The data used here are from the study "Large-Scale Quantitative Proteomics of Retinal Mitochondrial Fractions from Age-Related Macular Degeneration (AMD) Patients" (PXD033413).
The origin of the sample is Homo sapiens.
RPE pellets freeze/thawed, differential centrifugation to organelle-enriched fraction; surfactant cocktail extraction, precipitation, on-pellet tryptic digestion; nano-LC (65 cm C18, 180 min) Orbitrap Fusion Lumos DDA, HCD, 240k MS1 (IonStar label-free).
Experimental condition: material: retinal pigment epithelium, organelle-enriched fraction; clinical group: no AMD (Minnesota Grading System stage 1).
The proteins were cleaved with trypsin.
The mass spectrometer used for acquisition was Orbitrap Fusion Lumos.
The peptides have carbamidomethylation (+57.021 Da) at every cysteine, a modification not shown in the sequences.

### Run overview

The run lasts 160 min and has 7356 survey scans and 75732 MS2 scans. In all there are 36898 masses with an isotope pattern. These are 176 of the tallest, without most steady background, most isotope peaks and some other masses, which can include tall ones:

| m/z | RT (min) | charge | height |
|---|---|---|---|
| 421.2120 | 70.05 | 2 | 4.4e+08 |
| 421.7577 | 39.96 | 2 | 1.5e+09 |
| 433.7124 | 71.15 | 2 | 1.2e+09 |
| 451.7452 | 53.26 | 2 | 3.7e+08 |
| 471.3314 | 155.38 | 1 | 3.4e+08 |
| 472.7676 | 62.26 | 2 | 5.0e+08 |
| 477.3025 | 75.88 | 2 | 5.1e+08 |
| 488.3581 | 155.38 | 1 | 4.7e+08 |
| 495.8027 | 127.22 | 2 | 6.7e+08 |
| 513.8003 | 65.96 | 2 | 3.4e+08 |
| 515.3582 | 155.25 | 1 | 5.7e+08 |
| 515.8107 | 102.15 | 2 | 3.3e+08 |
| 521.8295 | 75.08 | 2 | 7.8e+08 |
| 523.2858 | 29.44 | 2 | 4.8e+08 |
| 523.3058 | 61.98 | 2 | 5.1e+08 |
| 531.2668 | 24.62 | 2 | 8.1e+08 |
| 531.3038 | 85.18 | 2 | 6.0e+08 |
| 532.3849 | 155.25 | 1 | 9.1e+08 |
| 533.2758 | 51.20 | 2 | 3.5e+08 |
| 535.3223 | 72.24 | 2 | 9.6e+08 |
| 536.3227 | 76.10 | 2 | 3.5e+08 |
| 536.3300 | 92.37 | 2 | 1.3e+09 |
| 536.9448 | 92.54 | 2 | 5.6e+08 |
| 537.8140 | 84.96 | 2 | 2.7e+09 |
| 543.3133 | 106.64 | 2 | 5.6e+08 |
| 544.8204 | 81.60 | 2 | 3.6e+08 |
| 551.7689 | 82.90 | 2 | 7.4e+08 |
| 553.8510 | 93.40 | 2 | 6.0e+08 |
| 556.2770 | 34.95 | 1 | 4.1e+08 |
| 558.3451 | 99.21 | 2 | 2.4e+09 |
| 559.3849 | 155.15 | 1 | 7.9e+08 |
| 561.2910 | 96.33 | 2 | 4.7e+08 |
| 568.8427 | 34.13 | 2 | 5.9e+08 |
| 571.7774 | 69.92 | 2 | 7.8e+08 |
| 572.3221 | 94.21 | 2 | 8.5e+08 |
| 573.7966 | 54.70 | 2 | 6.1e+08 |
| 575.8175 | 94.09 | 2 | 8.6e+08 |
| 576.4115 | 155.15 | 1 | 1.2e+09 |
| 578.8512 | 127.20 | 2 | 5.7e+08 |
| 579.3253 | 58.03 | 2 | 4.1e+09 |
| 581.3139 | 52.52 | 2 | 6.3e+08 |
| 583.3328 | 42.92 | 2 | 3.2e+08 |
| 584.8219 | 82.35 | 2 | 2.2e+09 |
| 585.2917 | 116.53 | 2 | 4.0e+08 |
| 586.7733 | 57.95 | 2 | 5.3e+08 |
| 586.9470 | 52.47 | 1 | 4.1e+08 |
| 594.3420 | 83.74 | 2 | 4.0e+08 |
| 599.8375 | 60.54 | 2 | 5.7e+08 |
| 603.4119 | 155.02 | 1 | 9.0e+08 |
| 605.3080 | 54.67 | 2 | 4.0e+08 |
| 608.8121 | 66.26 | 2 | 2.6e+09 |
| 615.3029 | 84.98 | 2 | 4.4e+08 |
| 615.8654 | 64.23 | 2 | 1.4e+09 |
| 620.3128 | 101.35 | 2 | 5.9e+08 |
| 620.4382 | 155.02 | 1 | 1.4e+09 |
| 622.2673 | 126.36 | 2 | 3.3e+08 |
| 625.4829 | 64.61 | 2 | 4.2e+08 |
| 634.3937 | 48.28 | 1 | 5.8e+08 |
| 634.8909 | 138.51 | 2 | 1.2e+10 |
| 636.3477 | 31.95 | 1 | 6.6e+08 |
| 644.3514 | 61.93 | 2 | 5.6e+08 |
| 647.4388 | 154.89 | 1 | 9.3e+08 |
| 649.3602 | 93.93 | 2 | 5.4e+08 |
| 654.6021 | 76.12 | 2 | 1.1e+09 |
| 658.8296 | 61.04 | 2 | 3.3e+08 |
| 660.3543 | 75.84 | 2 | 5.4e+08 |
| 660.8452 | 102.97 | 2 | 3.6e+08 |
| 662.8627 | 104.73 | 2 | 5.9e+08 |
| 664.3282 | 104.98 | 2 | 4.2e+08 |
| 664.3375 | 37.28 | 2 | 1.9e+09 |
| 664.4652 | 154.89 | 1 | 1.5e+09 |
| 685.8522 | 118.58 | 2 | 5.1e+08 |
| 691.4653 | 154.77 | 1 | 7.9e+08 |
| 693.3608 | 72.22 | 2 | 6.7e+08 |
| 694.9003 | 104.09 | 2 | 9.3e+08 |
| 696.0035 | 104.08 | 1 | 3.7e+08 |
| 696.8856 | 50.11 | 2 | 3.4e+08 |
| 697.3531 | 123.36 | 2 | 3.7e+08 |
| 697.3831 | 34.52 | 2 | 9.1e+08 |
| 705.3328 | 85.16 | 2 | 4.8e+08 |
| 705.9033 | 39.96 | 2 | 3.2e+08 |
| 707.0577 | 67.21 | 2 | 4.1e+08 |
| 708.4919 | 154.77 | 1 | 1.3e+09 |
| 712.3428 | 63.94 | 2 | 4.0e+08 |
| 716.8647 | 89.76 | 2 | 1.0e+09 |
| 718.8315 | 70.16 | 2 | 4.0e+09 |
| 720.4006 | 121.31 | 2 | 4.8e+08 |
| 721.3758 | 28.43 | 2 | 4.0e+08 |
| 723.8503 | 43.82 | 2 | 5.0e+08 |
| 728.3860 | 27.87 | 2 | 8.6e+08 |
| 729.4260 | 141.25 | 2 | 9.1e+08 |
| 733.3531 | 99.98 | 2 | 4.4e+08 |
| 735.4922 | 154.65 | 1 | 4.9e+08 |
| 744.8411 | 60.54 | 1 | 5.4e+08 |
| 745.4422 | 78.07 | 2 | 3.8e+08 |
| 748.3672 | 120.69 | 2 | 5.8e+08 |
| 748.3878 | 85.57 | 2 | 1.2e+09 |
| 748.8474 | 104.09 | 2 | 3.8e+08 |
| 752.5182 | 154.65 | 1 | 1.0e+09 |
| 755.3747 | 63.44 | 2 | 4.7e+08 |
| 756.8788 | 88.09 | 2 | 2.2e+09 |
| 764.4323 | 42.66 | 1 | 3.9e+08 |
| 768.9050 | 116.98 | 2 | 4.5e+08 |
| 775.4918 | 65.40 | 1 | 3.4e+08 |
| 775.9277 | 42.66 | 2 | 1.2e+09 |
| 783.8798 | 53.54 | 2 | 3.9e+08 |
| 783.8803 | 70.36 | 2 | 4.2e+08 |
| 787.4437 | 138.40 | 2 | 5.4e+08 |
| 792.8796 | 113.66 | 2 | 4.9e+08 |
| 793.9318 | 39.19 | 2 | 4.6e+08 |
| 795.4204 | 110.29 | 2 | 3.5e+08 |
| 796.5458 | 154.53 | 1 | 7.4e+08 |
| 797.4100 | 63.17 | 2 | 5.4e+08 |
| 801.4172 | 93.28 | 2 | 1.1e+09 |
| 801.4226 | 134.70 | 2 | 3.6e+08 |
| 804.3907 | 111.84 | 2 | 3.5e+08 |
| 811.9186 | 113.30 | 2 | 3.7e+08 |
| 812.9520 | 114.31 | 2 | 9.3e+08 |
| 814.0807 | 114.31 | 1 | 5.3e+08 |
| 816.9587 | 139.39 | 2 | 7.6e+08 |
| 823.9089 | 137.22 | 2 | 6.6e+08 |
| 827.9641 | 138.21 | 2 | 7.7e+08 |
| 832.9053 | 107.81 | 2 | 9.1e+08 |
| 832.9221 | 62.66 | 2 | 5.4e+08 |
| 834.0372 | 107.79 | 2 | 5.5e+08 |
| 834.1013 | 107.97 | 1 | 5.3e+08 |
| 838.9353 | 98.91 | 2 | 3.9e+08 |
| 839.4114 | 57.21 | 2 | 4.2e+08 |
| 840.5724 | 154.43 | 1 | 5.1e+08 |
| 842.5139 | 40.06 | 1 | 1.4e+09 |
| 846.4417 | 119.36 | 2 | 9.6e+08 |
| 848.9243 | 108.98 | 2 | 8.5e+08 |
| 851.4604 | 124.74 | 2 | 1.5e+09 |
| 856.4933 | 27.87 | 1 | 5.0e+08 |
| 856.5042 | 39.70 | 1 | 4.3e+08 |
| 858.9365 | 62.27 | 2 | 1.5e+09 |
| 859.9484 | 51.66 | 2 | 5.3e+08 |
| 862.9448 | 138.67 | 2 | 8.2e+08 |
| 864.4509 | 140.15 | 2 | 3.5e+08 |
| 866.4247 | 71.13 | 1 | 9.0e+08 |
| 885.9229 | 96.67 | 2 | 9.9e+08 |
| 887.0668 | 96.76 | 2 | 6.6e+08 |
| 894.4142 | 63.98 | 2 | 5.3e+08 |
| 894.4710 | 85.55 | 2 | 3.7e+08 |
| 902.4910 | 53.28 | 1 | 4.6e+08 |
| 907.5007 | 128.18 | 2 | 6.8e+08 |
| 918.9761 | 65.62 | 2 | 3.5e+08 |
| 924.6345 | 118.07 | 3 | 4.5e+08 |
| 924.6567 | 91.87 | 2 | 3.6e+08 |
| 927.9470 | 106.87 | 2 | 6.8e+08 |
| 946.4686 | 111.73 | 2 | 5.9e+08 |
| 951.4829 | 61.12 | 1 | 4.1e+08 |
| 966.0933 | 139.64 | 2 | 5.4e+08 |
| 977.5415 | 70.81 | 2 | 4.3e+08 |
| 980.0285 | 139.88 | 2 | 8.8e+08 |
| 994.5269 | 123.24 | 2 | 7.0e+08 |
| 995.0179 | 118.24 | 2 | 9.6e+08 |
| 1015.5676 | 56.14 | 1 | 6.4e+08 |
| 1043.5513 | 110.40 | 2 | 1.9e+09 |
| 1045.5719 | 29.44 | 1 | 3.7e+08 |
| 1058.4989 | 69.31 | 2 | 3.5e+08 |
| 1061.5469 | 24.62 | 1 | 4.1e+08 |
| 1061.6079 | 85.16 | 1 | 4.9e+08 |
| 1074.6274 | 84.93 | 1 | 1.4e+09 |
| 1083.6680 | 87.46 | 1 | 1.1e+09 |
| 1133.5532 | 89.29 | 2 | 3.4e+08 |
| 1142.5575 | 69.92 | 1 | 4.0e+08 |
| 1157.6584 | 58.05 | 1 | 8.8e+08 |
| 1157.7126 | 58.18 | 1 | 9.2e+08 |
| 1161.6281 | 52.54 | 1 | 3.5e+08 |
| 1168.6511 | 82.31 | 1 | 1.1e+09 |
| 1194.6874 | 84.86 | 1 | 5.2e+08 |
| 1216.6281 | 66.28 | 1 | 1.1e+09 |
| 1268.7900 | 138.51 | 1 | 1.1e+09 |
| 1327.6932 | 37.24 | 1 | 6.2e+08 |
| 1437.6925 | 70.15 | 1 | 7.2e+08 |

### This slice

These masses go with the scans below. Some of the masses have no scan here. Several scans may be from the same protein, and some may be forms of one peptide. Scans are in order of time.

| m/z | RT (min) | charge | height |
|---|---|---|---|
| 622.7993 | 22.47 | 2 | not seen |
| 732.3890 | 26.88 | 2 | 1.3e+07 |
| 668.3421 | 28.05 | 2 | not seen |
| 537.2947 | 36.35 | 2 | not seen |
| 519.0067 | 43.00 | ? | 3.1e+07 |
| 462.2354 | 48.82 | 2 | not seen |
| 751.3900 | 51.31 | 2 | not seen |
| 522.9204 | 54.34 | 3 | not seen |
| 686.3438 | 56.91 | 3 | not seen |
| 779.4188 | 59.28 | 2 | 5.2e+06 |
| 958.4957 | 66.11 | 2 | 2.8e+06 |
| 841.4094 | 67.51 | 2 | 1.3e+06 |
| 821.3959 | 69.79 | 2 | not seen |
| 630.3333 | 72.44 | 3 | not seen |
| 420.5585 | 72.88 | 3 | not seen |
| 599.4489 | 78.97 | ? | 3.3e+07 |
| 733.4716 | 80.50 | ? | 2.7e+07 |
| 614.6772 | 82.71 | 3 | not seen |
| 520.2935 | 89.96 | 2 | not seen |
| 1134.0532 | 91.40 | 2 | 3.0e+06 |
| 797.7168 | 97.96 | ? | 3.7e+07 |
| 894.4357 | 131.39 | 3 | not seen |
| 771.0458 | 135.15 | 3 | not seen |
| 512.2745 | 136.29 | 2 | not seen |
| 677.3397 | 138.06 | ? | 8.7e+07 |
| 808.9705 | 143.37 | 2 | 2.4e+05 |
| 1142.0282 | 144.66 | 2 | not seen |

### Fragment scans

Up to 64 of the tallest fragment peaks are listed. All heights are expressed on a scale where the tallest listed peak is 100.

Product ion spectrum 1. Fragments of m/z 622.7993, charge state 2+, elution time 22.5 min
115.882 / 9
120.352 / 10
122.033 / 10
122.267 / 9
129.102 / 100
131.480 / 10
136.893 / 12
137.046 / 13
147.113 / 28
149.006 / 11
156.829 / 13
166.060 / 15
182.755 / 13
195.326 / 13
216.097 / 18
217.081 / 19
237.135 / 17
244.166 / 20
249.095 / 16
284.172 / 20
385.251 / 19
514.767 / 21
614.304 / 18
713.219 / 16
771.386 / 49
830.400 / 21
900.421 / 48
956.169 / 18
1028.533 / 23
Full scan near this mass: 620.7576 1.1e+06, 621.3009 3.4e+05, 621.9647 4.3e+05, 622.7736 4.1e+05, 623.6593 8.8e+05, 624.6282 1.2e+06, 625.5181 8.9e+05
Candidates, best first:
#1 SEKELENMHK [99%]
From: Microtubule-actin cross-linking factor 1, isoforms 1/2/3/4/5 (MACF1, Q9UPN3)
Labelled peaks:
129.102  y1-H2O
147.113  y1
217.081  b2
284.172  y2
514.767  y8++
771.386  y6
830.400  b7
900.421  y7
1028.533  y8

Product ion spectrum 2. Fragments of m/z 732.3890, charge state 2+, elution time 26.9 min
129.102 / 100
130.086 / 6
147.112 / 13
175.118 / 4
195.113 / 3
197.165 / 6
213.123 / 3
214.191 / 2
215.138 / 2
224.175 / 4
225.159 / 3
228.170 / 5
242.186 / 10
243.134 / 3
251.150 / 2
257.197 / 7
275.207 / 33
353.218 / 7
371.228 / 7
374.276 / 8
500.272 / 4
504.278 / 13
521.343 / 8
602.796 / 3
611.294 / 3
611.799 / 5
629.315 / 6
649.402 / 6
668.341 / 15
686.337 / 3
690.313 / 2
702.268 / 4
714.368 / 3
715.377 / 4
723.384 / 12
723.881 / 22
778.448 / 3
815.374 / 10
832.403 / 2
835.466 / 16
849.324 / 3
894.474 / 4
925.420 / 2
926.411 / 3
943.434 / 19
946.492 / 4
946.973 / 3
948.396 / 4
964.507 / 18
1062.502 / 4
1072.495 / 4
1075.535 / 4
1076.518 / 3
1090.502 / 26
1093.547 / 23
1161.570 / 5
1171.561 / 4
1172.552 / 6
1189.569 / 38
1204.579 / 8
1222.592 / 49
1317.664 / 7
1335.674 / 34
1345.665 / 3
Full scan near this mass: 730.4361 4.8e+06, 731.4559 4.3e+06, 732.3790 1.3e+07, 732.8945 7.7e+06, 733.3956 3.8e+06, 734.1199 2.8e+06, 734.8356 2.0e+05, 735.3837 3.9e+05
Candidates, best first:
#1 KLEEEGEQFVKK [99%]
From: Sterol carrier protein 2 (SCP2, P22307)
Labelled peaks:
129.102  y1-H2O
130.086  y1-NH3
147.112  y1
214.191  a2
215.138  internal LE-CO
224.175  b2-H2O
225.159  b2-NH3
228.170  internal VK
242.186  b2
243.134  internal LE
257.197  y2-H2O
275.207  y2
353.218  b3-H2O
371.228  b3
374.276  y3
500.272  b4
521.343  y4
602.796  y10-H2O++
611.799  y10++
629.315  b5
649.402  y5
668.341  y11++
686.337  b6
723.384  precursor-H2O++
723.881  precursor-NH3++
778.448  y6
815.374  b7
835.466  y7
925.420  b8-H2O
926.411  b8-NH3
943.434  b8
946.492  y8-H2O
964.507  y8
1062.502  a9
1072.495  b9-H2O
1075.535  y9-H2O
1076.518  y9-NH3
1090.502  b9
1093.547  y9
1161.570  a10
1171.561  b10-H2O
1172.552  b10-NH3
1189.569  b10
1204.579  y10-H2O
1222.592  y10
1317.664  b11
1335.674  y11

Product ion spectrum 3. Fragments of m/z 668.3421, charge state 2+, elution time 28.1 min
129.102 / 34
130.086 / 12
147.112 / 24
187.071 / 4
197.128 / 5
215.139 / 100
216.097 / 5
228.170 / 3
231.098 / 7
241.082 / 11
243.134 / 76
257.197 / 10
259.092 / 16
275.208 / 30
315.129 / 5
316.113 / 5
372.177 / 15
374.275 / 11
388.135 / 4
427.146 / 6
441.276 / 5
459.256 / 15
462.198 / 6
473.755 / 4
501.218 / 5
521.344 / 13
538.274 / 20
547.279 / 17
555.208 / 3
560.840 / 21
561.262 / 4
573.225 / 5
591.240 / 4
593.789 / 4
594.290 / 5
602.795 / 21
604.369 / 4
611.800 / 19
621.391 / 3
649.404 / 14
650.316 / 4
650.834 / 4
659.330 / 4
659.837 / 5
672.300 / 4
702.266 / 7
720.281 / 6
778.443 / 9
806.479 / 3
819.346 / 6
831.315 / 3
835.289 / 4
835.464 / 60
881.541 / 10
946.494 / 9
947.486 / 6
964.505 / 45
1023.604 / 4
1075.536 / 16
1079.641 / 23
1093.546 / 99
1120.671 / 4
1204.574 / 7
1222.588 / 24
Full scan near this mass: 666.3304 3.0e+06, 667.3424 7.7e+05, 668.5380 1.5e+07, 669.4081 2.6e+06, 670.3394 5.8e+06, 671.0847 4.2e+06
Relative to scan 2, this peptide measures about 128.09 Da lighter. Recurring here: scan 2's y4, y5, y6, y7, y8, y9, y10 and y10++. Shifted by that mass: scan 2's b3 to 243.134 (b2 here), b4 to 372.177 (b3 here), b5 to 501.218 (b4 here).
Candidates, best first:
#1 LEEEGEQFVKK [99%]
From: Sterol carrier protein 2 (SCP2, P22307)
Labelled peaks:
129.102  y1-H2O
130.086  y1-NH3
147.112  y1
187.071  internal EG
215.139  a2
228.170  internal VK
231.098  internal EE-CO
241.082  internal EE-H2O
243.134  b2
257.197  y2-H2O
259.092  internal EE
275.208  y2
315.129  internal GEQ
316.113  internal EEG
372.177  b3
374.275  y3
388.135  internal EEE
462.198  internal GEQF
473.755  y8-H2O++
501.218  b4
521.344  y4
538.274  y9-H2O++
547.279  y9++
602.795  y10-H2O++
611.800  y10++
649.404  y5
659.330  precursor-H2O++
659.837  precursor-H2O++ 13C
778.443  y6
835.464  y7
946.494  y8-H2O
947.486  y8-NH3
964.505  y8
1075.536  y9-H2O
1093.546  y9
1204.574  y10-H2O
1222.588  y10

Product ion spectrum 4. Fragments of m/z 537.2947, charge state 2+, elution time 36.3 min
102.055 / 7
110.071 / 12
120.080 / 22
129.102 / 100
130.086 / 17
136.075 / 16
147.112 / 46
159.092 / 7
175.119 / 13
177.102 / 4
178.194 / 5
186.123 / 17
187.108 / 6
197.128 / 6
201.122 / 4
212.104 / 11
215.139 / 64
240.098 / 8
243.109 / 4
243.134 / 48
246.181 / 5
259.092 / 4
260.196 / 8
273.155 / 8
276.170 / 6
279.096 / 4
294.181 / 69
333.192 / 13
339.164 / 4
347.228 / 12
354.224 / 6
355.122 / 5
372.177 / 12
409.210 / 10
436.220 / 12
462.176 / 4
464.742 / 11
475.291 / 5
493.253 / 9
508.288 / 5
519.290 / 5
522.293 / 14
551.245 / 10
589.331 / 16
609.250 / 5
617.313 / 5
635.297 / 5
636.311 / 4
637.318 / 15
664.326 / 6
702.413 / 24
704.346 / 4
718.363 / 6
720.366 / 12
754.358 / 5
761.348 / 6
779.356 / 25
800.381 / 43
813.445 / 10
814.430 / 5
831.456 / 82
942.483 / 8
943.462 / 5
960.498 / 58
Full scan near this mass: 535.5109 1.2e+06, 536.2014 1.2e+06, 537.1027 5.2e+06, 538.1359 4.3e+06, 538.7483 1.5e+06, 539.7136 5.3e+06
Candidates, best first:
#1 IEELNQSLK [99%]
From: VPS35 endosomal protein-sorting factor-like (VPS35L, Q7Z3J2)
Labelled peaks:
102.055  imm. E
129.102  y1-H2O
130.086  y1-NH3
147.112  y1
201.122  internal SL
215.139  a2
243.109  internal NQ
243.134  b2
259.092  internal EE
260.196  y2
347.228  y3
372.177  b3
475.291  y4
589.331  y5
702.413  y6
813.445  y7-H2O
814.430  y7-NH3
831.456  y7
942.483  y8-H2O
960.498  y8
Probably co-isolated: SGKYDLDFK/2 at m/z 536.77, with b3 273.155, y2 294.181, y3 409.210, b4 436.220, y4 522.293, b5 551.245, y5 637.318, b6 664.326, b7 779.356, y6 800.381

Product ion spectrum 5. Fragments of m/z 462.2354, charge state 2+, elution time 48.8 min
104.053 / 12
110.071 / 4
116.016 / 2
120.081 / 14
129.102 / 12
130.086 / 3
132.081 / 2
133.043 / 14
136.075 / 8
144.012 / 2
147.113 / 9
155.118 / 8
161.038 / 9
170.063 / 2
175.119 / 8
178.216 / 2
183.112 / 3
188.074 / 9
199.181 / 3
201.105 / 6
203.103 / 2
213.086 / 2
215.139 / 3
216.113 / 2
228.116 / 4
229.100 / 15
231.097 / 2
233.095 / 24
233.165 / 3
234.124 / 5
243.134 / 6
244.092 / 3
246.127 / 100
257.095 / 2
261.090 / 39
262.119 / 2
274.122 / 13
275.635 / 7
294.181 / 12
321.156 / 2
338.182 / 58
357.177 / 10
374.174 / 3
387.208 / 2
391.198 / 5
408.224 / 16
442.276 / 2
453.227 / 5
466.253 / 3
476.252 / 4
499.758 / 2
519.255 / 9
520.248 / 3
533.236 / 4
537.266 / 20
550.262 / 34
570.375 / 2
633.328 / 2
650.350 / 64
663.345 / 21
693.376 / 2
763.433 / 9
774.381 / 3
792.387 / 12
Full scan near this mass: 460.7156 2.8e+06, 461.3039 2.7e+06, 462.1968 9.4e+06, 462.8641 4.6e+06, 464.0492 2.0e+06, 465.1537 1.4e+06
Candidates, best first:
#1 CIIENFK [99%]
From: Retinaldehyde-binding protein 1 (RLBP1, P12271)
Labelled peaks:
120.081  imm. F
129.102  y1-H2O
130.086  y1-NH3
133.043  a1
147.113  y1
215.139  internal IE-CO
234.124  internal NF-CO
243.134  internal IE
244.092  internal EN
246.127  a2
262.119  internal NF
274.122  b2
294.181  y2
357.177  internal IEN
387.208  b3
391.198  y3-NH3
408.224  y3
453.227  precursor-H2O++
519.255  y4-H2O
537.266  y4
633.328  y5-NH3
650.350  y5
763.433  y6

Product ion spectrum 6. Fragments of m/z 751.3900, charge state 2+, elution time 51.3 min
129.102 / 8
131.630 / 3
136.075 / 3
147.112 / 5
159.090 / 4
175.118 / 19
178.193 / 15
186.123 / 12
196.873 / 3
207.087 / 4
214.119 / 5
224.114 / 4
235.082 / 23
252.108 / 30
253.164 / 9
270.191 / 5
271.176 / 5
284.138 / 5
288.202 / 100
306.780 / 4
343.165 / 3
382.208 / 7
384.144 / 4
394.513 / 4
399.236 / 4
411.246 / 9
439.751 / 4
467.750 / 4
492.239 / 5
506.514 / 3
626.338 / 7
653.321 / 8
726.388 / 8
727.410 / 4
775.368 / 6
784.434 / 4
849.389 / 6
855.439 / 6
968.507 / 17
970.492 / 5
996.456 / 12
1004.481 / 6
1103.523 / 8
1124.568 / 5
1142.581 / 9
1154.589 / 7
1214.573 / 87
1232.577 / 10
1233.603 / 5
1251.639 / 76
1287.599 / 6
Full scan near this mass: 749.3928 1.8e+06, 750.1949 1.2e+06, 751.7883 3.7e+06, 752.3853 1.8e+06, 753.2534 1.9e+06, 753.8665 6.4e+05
Candidates, best first:
#1 LREVQTGWEDLR [99%]
From: Spectrin beta chain, non-erythrocytic 2 (SPTBN2, O15020)
Labelled peaks:
159.090  imm. W
175.118  y1
253.164  b2-NH3
270.191  b2
271.176  y2-NH3
288.202  y2
382.208  b3-NH3
399.236  b3
727.410  b6
775.368  y6
784.434  b7
970.492  b8
1004.481  y8
1103.523  y9
1214.573  b10
1232.577  y10

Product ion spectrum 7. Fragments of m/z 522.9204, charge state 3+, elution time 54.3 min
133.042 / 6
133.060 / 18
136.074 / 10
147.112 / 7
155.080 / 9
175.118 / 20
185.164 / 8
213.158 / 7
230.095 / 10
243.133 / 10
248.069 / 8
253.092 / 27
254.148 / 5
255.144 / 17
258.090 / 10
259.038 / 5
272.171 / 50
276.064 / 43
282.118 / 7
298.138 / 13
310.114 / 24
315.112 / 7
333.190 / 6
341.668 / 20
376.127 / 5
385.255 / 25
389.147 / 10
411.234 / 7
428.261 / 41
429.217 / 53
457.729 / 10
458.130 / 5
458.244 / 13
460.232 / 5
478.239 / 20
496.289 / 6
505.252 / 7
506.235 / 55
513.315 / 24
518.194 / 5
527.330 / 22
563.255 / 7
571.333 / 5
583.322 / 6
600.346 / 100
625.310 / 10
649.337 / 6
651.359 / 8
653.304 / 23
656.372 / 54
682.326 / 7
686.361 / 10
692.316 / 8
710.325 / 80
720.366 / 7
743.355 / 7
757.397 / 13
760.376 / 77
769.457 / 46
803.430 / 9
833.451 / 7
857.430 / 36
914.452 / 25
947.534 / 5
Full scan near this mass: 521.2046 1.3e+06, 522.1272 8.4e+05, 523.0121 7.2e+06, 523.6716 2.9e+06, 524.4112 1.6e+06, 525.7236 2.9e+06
Candidates, best first:
#1 DHGPVFGPCSQLPR [99%]
From: Retinaldehyde-binding protein 1 (RLBP1, P12271)
Labelled peaks:
133.042  imm. C(cam)
155.080  internal GP
175.118  y1
230.095  internal PC-CO
248.069  internal CS
253.092  b2
254.148  internal GPV
255.144  y2-NH3
258.090  internal PC
272.171  y2
282.118  a3
310.114  b3
315.112  internal GPC
376.127  internal CSQ
385.255  y3
429.217  y7++
457.729  y8++
478.239  a5
496.289  y4-NH3
506.235  b5
513.315  y4
583.322  y5-NH3
600.346  y5
625.310  a6
653.304  b6
682.326  a7
692.316  b7-H2O
710.325  b7
743.355  y6-NH3
760.376  y6
857.430  y7
914.452  y8
Probably co-isolated: DCIEVPGVR/2 at m/z 522.76, with b2 276.064, b3 389.147, y4 428.261, b4 518.194, y5 527.330, y6 656.372, y7 769.457

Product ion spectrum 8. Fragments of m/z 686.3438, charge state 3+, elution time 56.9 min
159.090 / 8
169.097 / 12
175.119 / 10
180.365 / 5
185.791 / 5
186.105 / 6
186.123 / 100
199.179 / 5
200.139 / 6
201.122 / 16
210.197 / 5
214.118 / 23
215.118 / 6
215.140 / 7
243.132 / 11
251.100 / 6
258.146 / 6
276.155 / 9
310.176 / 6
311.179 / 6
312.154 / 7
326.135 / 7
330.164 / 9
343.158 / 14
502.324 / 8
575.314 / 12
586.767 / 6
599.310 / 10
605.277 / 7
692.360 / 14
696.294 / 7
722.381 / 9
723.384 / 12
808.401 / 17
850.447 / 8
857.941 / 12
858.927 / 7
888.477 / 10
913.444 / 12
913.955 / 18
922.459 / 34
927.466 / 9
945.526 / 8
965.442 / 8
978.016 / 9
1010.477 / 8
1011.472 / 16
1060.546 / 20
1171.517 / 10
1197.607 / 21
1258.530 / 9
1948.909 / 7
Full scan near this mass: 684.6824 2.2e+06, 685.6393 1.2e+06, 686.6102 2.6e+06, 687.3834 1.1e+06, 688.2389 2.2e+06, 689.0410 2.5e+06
Candidates, best first:
#1 NVEVTMSVHDEEGKLLEK [99%]
From: Dedicator of cytokinesis protein 5 (DOCK5, Q9H7D0)
Labelled peaks:
186.123  a2
201.122  internal VT
214.118  b2
215.140  internal LE-CO
243.132  internal LE
258.146  y2-H2O
276.155  y2
312.154  internal EVT-H2O
326.135  b3-NH3
330.164  internal EVT
343.158  b3
502.324  y4
599.310  y10++
692.360  y12++
808.401  y14++
857.941  y15++
913.444  y16-H2O++
913.955  y16-NH3++
922.459  y16++
945.526  y8
1060.546  y9
1197.607  y10

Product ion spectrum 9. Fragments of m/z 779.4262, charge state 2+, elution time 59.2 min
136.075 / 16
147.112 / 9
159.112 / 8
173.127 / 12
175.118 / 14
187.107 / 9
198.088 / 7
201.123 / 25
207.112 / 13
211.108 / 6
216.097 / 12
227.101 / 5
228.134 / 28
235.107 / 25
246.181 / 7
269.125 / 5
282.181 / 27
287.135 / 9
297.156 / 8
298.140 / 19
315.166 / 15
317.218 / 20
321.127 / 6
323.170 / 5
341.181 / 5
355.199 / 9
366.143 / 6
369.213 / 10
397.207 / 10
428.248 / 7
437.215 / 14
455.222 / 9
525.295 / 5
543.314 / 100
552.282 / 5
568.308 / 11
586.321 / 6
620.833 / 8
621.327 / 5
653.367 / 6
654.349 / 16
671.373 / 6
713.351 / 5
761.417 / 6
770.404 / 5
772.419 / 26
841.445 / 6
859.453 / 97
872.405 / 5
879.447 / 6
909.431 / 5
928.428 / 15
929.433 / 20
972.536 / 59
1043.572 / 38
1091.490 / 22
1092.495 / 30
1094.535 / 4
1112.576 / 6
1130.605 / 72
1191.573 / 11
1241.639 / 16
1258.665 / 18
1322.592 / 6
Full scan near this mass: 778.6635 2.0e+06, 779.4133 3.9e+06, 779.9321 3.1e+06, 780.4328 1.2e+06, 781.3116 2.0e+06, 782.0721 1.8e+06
Candidates, best first:
#1 LSVQSAISTQPEAVK [99%]
From: Microtubule-actin cross-linking factor 1, isoforms 1/2/3/4/5 (MACF1, Q9UPN3)
Labelled peaks:
147.112  y1
159.112  internal SV-CO
173.127  a2
187.107  internal SV
198.088  internal QS-H2O
201.123  b2
216.097  internal QS
227.101  internal PE
228.134  internal VQ
246.181  y2
269.125  internal QSA-H2O
282.181  b3-H2O
287.135  internal QSA
297.156  internal SVQ-H2O
298.140  internal PEA
315.166  internal SVQ
317.218  y3
397.207  internal PEAV
428.248  b4
543.314  y5
568.308  b6-H2O
586.321  b6
620.833  y12-H2O++
621.327  y12-NH3++
653.367  y6-H2O
654.349  y6-NH3
671.373  y6
772.419  y7
841.445  y8-H2O
859.453  y8
972.536  y9
1043.572  y10
1130.605  y11
1241.639  b12
1258.665  y12

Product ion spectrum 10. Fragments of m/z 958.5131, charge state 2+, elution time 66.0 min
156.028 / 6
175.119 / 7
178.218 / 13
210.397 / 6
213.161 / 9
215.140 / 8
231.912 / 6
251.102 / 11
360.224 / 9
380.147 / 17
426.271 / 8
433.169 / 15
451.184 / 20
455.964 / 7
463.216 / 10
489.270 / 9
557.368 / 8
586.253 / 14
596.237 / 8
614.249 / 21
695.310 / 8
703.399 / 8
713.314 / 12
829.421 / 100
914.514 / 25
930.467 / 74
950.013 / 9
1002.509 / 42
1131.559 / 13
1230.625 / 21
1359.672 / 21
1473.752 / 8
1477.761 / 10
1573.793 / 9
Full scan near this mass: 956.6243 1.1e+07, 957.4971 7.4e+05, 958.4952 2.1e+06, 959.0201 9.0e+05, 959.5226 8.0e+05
Candidates, best first:
#1 KTITLEVEPSDTIENVK [99%]
From: Ubiquitin-ribosomal protein eL40 fusion protein (UBA52, P62987) (or a close relative)
Labelled peaks:
360.224  y3
426.271  b4-H2O
489.270  y4
557.368  b5
703.399  y6
914.514  b8
950.013  precursor-NH3++
1002.509  y9
1131.559  y10
1230.625  y11
1359.672  y12
1573.793  y14

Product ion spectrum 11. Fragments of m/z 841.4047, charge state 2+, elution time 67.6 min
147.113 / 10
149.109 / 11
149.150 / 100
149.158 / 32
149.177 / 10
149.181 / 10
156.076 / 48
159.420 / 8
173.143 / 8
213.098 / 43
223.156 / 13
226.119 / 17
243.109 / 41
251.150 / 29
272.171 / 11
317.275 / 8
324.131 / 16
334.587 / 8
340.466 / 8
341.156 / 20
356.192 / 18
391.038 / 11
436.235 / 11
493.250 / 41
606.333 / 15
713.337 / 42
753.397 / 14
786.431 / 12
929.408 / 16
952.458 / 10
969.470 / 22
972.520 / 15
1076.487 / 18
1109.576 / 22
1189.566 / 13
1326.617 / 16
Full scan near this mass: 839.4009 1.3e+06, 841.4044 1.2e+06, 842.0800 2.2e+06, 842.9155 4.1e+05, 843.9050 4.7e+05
Candidates, best first:
#1 NQIHLFSEPQFQGH [99%]
From: Beta/gamma crystallin domain-containing protein 1 (CRYBG1, Q9Y4K1)
Labelled peaks:
156.076  y1
213.098  y2
223.156  internal IH-CO
226.119  internal PQ
243.109  b2
251.150  internal IH
324.131  y3-NH3
341.156  y3
356.192  b3
493.250  b4
606.333  b5
713.337  y6
753.397  b6
929.408  y8
952.458  b8-NH3
969.470  b8
1189.566  y10
1326.617  y11

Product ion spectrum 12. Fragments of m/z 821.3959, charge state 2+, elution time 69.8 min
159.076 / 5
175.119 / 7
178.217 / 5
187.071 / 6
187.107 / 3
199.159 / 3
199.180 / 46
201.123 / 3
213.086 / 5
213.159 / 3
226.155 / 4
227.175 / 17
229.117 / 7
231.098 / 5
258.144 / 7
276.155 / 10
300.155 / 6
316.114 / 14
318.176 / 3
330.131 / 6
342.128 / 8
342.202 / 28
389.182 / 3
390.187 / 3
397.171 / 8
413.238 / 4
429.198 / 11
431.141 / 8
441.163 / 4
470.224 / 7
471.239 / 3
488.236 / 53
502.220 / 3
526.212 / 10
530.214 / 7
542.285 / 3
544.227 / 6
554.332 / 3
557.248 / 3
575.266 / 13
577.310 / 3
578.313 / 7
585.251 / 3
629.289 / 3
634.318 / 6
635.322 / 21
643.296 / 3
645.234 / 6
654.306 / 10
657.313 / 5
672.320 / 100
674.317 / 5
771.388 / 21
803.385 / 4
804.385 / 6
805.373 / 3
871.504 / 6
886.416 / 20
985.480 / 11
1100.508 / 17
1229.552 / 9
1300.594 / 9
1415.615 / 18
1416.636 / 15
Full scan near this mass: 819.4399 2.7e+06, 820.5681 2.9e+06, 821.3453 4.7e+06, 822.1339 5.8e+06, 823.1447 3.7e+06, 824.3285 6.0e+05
Candidates, best first:
#1 LLDAEDVDVPSPDEK [99%]
From: Microtubule-actin cross-linking factor 1, isoforms 1/2/3/4/5 (MACF1, Q9UPN3)
Labelled peaks:
159.076  internal DA-CO
187.071  internal DA
199.180  a2
201.123  internal LD-CO
213.086  internal PD
227.175  b2
229.117  internal LD
258.144  y2-H2O
276.155  y2
300.155  internal LDA
316.114  internal DAE
330.131  internal DVD
342.128  internal PDE
342.202  b3
397.171  internal PSPD
413.238  b4
429.198  internal LDAE
431.141  internal DAED
470.224  y4-H2O
488.236  y4
526.212  internal PSPDE
542.285  b5
575.266  y5
654.306  y6-H2O
657.313  b6
672.320  y6
771.388  y7
886.416  y8
985.480  y9
1100.508  y10
1229.552  y11
1300.594  y12
1415.615  y13

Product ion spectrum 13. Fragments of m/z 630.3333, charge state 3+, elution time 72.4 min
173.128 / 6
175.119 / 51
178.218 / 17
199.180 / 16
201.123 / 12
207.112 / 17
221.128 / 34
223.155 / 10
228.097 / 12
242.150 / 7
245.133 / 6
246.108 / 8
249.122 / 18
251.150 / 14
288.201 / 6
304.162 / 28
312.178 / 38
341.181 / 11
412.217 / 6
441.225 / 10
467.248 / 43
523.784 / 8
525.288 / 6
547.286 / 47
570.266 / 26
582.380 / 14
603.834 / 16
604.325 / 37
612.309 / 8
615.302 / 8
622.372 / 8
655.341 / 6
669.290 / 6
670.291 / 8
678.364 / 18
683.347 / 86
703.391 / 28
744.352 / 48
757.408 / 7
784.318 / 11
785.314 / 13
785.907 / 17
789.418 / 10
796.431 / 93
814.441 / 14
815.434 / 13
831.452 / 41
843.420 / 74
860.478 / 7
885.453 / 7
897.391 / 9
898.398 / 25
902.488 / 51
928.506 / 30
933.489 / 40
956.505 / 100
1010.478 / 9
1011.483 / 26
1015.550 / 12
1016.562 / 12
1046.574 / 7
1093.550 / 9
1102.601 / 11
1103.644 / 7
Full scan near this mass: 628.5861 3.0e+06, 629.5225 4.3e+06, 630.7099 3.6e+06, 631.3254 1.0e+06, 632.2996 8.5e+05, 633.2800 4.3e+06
Candidates, best first:
#1 TRDELEVIHLIEEHR [99%]
From: RNA-binding protein RO60 (RO60, P10155)
Labelled peaks:
175.119  y1
223.155  internal IH-CO
251.150  internal IH
312.178  y2
441.225  y3
467.248  y7++
547.286  b9++
570.266  y4
603.834  b10++
683.347  y5
744.352  b6
789.418  b13++
796.431  y6
843.420  b7
928.506  a8
933.489  y7
956.505  b8
1046.574  y8

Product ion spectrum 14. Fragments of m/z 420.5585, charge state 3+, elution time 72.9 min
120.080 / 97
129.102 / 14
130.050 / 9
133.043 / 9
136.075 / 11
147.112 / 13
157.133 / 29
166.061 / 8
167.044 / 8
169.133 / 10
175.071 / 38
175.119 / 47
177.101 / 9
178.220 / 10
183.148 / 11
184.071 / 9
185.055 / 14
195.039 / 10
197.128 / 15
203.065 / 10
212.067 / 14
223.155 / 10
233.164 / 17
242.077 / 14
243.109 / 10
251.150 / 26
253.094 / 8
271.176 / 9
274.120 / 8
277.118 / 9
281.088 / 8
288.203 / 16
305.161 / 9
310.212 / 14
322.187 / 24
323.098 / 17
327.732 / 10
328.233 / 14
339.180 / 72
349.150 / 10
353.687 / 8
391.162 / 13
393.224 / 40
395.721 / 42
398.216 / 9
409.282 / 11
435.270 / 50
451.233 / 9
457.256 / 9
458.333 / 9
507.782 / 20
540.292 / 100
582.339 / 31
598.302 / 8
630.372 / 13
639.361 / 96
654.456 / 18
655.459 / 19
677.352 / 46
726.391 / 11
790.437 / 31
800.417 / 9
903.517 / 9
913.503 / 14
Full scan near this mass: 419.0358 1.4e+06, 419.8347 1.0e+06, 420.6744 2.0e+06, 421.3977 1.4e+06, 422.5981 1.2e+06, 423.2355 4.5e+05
Candidates, best first:
#1 NNQLLHFAFR [99%]
From: Protein rogdi homolog (ROGDI, Q9GZN7)
Labelled peaks:
120.080  imm. F
175.119  y1
212.067  b2-NH3
223.155  internal LH-CO
243.109  internal NQ
251.150  internal LH
305.161  y2-NH3
322.187  y2
339.180  y5++
393.224  y3
395.721  y6++
398.216  internal LHF
507.782  y8-NH3++
540.292  y4
677.352  y5
790.437  y6
903.517  y7
Probably co-isolated: DSGFFLR/2 at m/z 421.21, with b2 203.065, y2 288.203, y3 435.270, y4 582.339, y5 639.361, y6 726.391

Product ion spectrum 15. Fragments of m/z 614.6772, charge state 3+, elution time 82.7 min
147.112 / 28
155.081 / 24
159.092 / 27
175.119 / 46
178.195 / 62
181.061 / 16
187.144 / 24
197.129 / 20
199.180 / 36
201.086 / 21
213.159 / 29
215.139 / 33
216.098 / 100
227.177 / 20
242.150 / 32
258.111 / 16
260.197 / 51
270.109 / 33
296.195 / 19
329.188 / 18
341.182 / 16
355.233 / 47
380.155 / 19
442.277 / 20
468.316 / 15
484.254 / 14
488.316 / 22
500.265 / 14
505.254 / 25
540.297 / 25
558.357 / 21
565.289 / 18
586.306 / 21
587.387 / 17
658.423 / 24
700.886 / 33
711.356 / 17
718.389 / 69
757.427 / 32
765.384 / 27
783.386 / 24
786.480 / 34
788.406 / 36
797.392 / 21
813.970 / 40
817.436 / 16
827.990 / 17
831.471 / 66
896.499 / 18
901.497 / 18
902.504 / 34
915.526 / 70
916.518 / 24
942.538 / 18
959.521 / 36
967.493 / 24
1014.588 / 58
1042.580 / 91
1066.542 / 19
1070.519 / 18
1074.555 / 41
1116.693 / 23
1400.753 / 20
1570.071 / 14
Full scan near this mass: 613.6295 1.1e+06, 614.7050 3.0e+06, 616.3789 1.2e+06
Candidates, best first:
#1 SQILSGTLPKDELAELK [90%]
From: Dedicator of cytokinesis protein 5 (DOCK5, Q9H7D0)
Labelled peaks:
147.112  y1
216.098  b2
260.197  y2
341.182  internal PKD
355.233  internal QIL
700.886  y13++
718.389  b14-H2O++
757.427  y14++
813.970  y15++
817.436  y7
1042.580  y9
1400.753  y13

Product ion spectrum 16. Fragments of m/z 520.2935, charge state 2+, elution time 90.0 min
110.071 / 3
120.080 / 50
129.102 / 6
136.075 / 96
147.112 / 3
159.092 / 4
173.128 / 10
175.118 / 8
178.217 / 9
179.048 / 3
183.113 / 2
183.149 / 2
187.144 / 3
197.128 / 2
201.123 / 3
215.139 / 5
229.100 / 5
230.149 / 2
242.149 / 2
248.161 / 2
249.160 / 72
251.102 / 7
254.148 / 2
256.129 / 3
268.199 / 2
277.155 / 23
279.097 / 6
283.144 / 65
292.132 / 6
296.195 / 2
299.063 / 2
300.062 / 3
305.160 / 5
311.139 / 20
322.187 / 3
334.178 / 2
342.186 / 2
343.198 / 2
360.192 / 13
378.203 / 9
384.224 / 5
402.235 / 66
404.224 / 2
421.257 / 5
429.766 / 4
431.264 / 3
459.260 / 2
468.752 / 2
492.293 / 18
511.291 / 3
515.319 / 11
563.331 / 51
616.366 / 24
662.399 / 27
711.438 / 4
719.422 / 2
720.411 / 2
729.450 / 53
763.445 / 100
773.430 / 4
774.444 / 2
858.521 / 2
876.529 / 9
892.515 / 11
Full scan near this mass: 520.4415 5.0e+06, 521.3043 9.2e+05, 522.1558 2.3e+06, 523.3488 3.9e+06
Candidates, best first:
#1 FYLTLPGTK [99%]
From: Dedicator of cytokinesis protein 5 (DOCK5, Q9H7D0)
Labelled peaks:
120.080  imm. F
129.102  y1-H2O
136.075  imm. Y
147.112  y1
187.144  internal LT-CO
197.128  internal LT-H2O
215.139  internal LT
230.149  y2-H2O
248.161  y2
249.160  y5-H2O++
256.129  internal PGT
283.144  a2
311.139  b2
384.224  y4-H2O
402.235  y4
511.291  precursor-H2O++
515.319  y5
616.366  y6
711.438  y7-H2O
729.450  y7
892.515  y8
Probably co-isolated: YLTVAAVFR/2 at m/z 520.30, with y1 175.118, b2 277.155, y2 322.187, b3 378.203, y3 421.257, y4 492.293, y5 563.331, y6 662.399, y7 763.445, y8 876.529

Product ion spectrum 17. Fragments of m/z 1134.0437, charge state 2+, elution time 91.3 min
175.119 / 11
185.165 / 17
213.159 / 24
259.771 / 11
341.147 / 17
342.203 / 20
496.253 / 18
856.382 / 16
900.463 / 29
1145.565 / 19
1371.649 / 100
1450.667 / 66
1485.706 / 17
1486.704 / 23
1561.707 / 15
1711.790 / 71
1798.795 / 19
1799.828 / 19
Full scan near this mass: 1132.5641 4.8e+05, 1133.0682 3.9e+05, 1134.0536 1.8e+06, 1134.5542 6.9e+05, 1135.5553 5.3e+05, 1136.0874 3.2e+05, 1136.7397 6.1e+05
Candidates, best first:
#1 VLEVDPENPESSAGYAISAYR [90%]
From: Antiviral innate immune response effector IFIT1 (IFIT1, P09914)
Labelled peaks:
175.119  y1
185.165  a2
213.159  b2
341.147  internal PEN
342.203  b3
496.253  y4
900.463  y8
1145.565  y11
1371.649  y13
1485.706  y14
1486.704  y14 13C
1711.790  y16

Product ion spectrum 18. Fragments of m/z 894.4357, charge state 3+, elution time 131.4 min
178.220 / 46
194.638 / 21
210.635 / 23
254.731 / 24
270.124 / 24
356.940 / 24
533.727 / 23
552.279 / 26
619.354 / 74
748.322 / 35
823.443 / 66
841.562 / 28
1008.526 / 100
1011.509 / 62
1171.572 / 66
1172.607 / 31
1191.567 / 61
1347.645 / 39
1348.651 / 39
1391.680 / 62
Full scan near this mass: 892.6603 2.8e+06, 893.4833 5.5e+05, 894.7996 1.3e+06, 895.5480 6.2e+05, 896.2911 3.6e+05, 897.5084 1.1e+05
Candidates, best first:
#1 AMRPQPEYFAVGYYGQGFPSFLR [90%]
From: Dedicator of cytokinesis protein 5 (DOCK5, Q9H7D0)
Labelled peaks:
619.354  y5
823.443  y7
1008.526  y9
1171.572  y10
1191.567  b10
1347.645  b12
1348.651  b12 13C
1391.680  y12

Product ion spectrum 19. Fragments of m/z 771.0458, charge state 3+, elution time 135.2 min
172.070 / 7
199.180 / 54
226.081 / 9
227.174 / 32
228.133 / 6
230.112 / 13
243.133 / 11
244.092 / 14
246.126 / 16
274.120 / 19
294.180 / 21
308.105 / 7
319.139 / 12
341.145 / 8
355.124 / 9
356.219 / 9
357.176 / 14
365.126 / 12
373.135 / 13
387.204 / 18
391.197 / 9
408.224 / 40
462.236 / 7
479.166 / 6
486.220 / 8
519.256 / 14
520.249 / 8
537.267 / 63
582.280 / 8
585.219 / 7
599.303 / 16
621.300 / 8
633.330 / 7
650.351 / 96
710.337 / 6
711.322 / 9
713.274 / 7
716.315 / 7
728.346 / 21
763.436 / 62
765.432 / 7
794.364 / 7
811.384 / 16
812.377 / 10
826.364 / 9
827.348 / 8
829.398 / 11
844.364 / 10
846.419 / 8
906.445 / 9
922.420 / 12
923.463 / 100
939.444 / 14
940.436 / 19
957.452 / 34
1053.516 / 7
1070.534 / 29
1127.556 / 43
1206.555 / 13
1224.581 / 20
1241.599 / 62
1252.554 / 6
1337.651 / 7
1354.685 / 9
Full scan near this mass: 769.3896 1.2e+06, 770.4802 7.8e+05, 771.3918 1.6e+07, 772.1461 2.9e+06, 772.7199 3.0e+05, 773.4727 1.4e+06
Against scan 5, the neutral mass is about 1387.66 Da heavier. The peaks in common include that scan's y2, y3, y4, y5 and y6.
Candidates, best first:
#1 LLENEETQINGFCIIENFK [99%]
From: Retinaldehyde-binding protein 1 (RLBP1, P12271)
Labelled peaks:
172.070  internal NG
199.180  a2
226.081  internal EN-H2O
227.174  b2
228.133  internal IN
230.112  internal TQ
243.133  internal LE
244.092  internal EN
246.126  internal CI-CO
274.120  internal CI
294.180  y2
308.105  internal FC
319.139  internal NGF
355.124  internal ENE-H2O
356.219  b3
357.176  internal LEN
365.126  internal GFC
373.135  internal ENE
387.204  internal CII
391.197  y3-NH3
408.224  y3
462.236  y7++
486.220  internal LENE
519.256  y4-H2O
537.267  y4
582.280  b5-NH3
599.303  b5
621.300  y10++
633.330  y5-NH3
650.351  y5
710.337  b6-H2O
711.322  b6-NH3
728.346  b6
763.436  y6
811.384  b7-H2O
829.398  b7
906.445  y7-NH3
923.463  y7
939.444  b8-H2O
957.452  b8
1053.516  b9-NH3
1070.534  b9
1127.556  y9
1224.581  b11-NH3
1241.599  b11
1337.651  y11-NH3
1354.685  y11

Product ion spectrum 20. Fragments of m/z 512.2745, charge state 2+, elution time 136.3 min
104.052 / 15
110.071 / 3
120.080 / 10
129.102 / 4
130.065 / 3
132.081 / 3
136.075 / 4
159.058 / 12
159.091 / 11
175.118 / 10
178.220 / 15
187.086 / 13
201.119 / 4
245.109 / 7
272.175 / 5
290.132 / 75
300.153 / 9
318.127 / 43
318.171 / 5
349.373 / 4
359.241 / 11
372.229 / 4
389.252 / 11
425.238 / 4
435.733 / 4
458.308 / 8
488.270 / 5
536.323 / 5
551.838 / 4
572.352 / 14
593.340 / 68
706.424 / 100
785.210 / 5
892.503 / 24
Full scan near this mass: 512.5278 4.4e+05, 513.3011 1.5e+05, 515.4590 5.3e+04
Candidates, best first:
#1 MWIGFLTR [99%]
From: Acid ceramidase (ASAH1, Q13510)
Labelled peaks:
104.052  imm. M
120.080  imm. F
159.091  imm. W
175.118  y1
290.132  a2
318.127  b2
389.252  y3
536.323  y4
593.340  y5
706.424  y6
892.503  y7

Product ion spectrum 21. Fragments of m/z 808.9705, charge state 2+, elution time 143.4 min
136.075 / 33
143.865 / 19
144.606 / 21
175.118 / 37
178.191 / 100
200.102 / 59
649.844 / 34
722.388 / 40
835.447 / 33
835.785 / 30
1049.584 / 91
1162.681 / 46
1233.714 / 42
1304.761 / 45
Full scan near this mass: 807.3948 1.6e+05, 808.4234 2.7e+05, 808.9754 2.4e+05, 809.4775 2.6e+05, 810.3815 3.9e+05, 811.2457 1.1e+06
Candidates, best first:
#1 AQLAAITLIIGTFER [99%]
From: Vacuolar protein sorting-associated protein 35 (VPS35, Q96QK1)
Labelled peaks:
175.118  y1
200.102  b2
722.388  y6
1049.584  y9
1162.681  y10
1233.714  y11
1304.761  y12

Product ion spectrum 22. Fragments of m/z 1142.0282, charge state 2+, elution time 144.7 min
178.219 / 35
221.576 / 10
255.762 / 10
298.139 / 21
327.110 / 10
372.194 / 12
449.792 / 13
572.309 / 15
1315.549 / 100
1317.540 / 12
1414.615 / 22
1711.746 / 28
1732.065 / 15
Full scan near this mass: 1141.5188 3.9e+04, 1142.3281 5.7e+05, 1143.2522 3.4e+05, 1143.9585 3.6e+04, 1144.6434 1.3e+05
Candidates, best first:
#1 [-17.0265]-QFLLSPAEVPNWYEFSGCR [60%]
#2 other [40%]
From: Beta/gamma crystallin domain-containing protein 1 (CRYBG1, Q9Y4K1), if the peptide is right
Labelled peaks:
298.139  internal PAE
372.194  b3
572.309  b5
1315.549  y10
1414.615  y11
1711.746  y14

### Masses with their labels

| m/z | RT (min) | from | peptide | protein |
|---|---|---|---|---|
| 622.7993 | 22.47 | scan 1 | SEKELENMHK | MACF1 |
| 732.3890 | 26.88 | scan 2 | KLEEEGEQFVKK | SCP2 |
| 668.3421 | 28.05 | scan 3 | LEEEGEQFVKK | SCP2 |
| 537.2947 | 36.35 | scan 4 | IEELNQSLK | VPS35L |
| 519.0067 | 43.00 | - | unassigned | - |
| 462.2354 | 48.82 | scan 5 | CIIENFK | RLBP1 |
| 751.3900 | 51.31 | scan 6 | LREVQTGWEDLR | SPTBN2 |
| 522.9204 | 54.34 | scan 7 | DHGPVFGPCSQLPR | RLBP1 |
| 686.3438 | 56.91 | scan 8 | NVEVTMSVHDEEGKLLEK | DOCK5 |
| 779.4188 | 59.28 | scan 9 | LSVQSAISTQPEAVK | MACF1 |
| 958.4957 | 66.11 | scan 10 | KTITLEVEPSDTIENVK | UBA52 (or a close relative) |
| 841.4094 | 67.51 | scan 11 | NQIHLFSEPQFQGH | CRYBG1 |
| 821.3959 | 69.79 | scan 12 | LLDAEDVDVPSPDEK | MACF1 |
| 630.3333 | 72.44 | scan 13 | TRDELEVIHLIEEHR | RO60 |
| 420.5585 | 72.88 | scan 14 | NNQLLHFAFR | ROGDI |
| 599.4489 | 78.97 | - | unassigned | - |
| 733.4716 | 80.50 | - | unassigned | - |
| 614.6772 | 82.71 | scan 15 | SQILSGTLPKDELAELK | DOCK5 |
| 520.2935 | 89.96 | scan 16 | FYLTLPGTK | DOCK5 |
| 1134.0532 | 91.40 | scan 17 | VLEVDPENPESSAGYAISAYR | IFIT1 |
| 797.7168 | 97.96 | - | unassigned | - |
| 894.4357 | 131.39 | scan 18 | AMRPQPEYFAVGYYGQGFPSFLR | DOCK5 |
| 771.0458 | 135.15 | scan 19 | LLENEETQINGFCIIENFK | RLBP1 |
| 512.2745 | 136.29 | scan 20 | MWIGFLTR | ASAH1 |
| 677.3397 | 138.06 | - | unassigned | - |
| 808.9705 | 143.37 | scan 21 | AQLAAITLIIGTFER | VPS35 |
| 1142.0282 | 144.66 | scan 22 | [-17.0265]-QFLLSPAEVPNWYEFSGCR (uncertain) | CRYBG1, if the peptide is right |

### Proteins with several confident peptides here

- Scans 1, 9 and 12: 3 peptides of Microtubule-actin cross-linking factor 1, isoforms 1/2/3/4/5 (MACF1, Q9UPN3). These scans cover residues 270-284, 3901-3910 and 4711-4725 of its 7388 residues.
- Scans 2 and 3: 2 peptides of Sterol carrier protein 2 (SCP2, P22307). These scans cover residues 443-454 of its 547 residues.
- Scans 5, 7 and 19: 3 peptides of Retinaldehyde-binding protein 1 (RLBP1, P12271). These scans cover residues 29-42 and 187-205 of its 317 residues.
- Scans 8, 15, 16 and 18: 4 peptides of Dedicator of cytokinesis protein 5 (DOCK5, Q9H7D0). These scans cover residues 129-145, 465-482, 584-592 and 1355-1377 of its 1870 residues.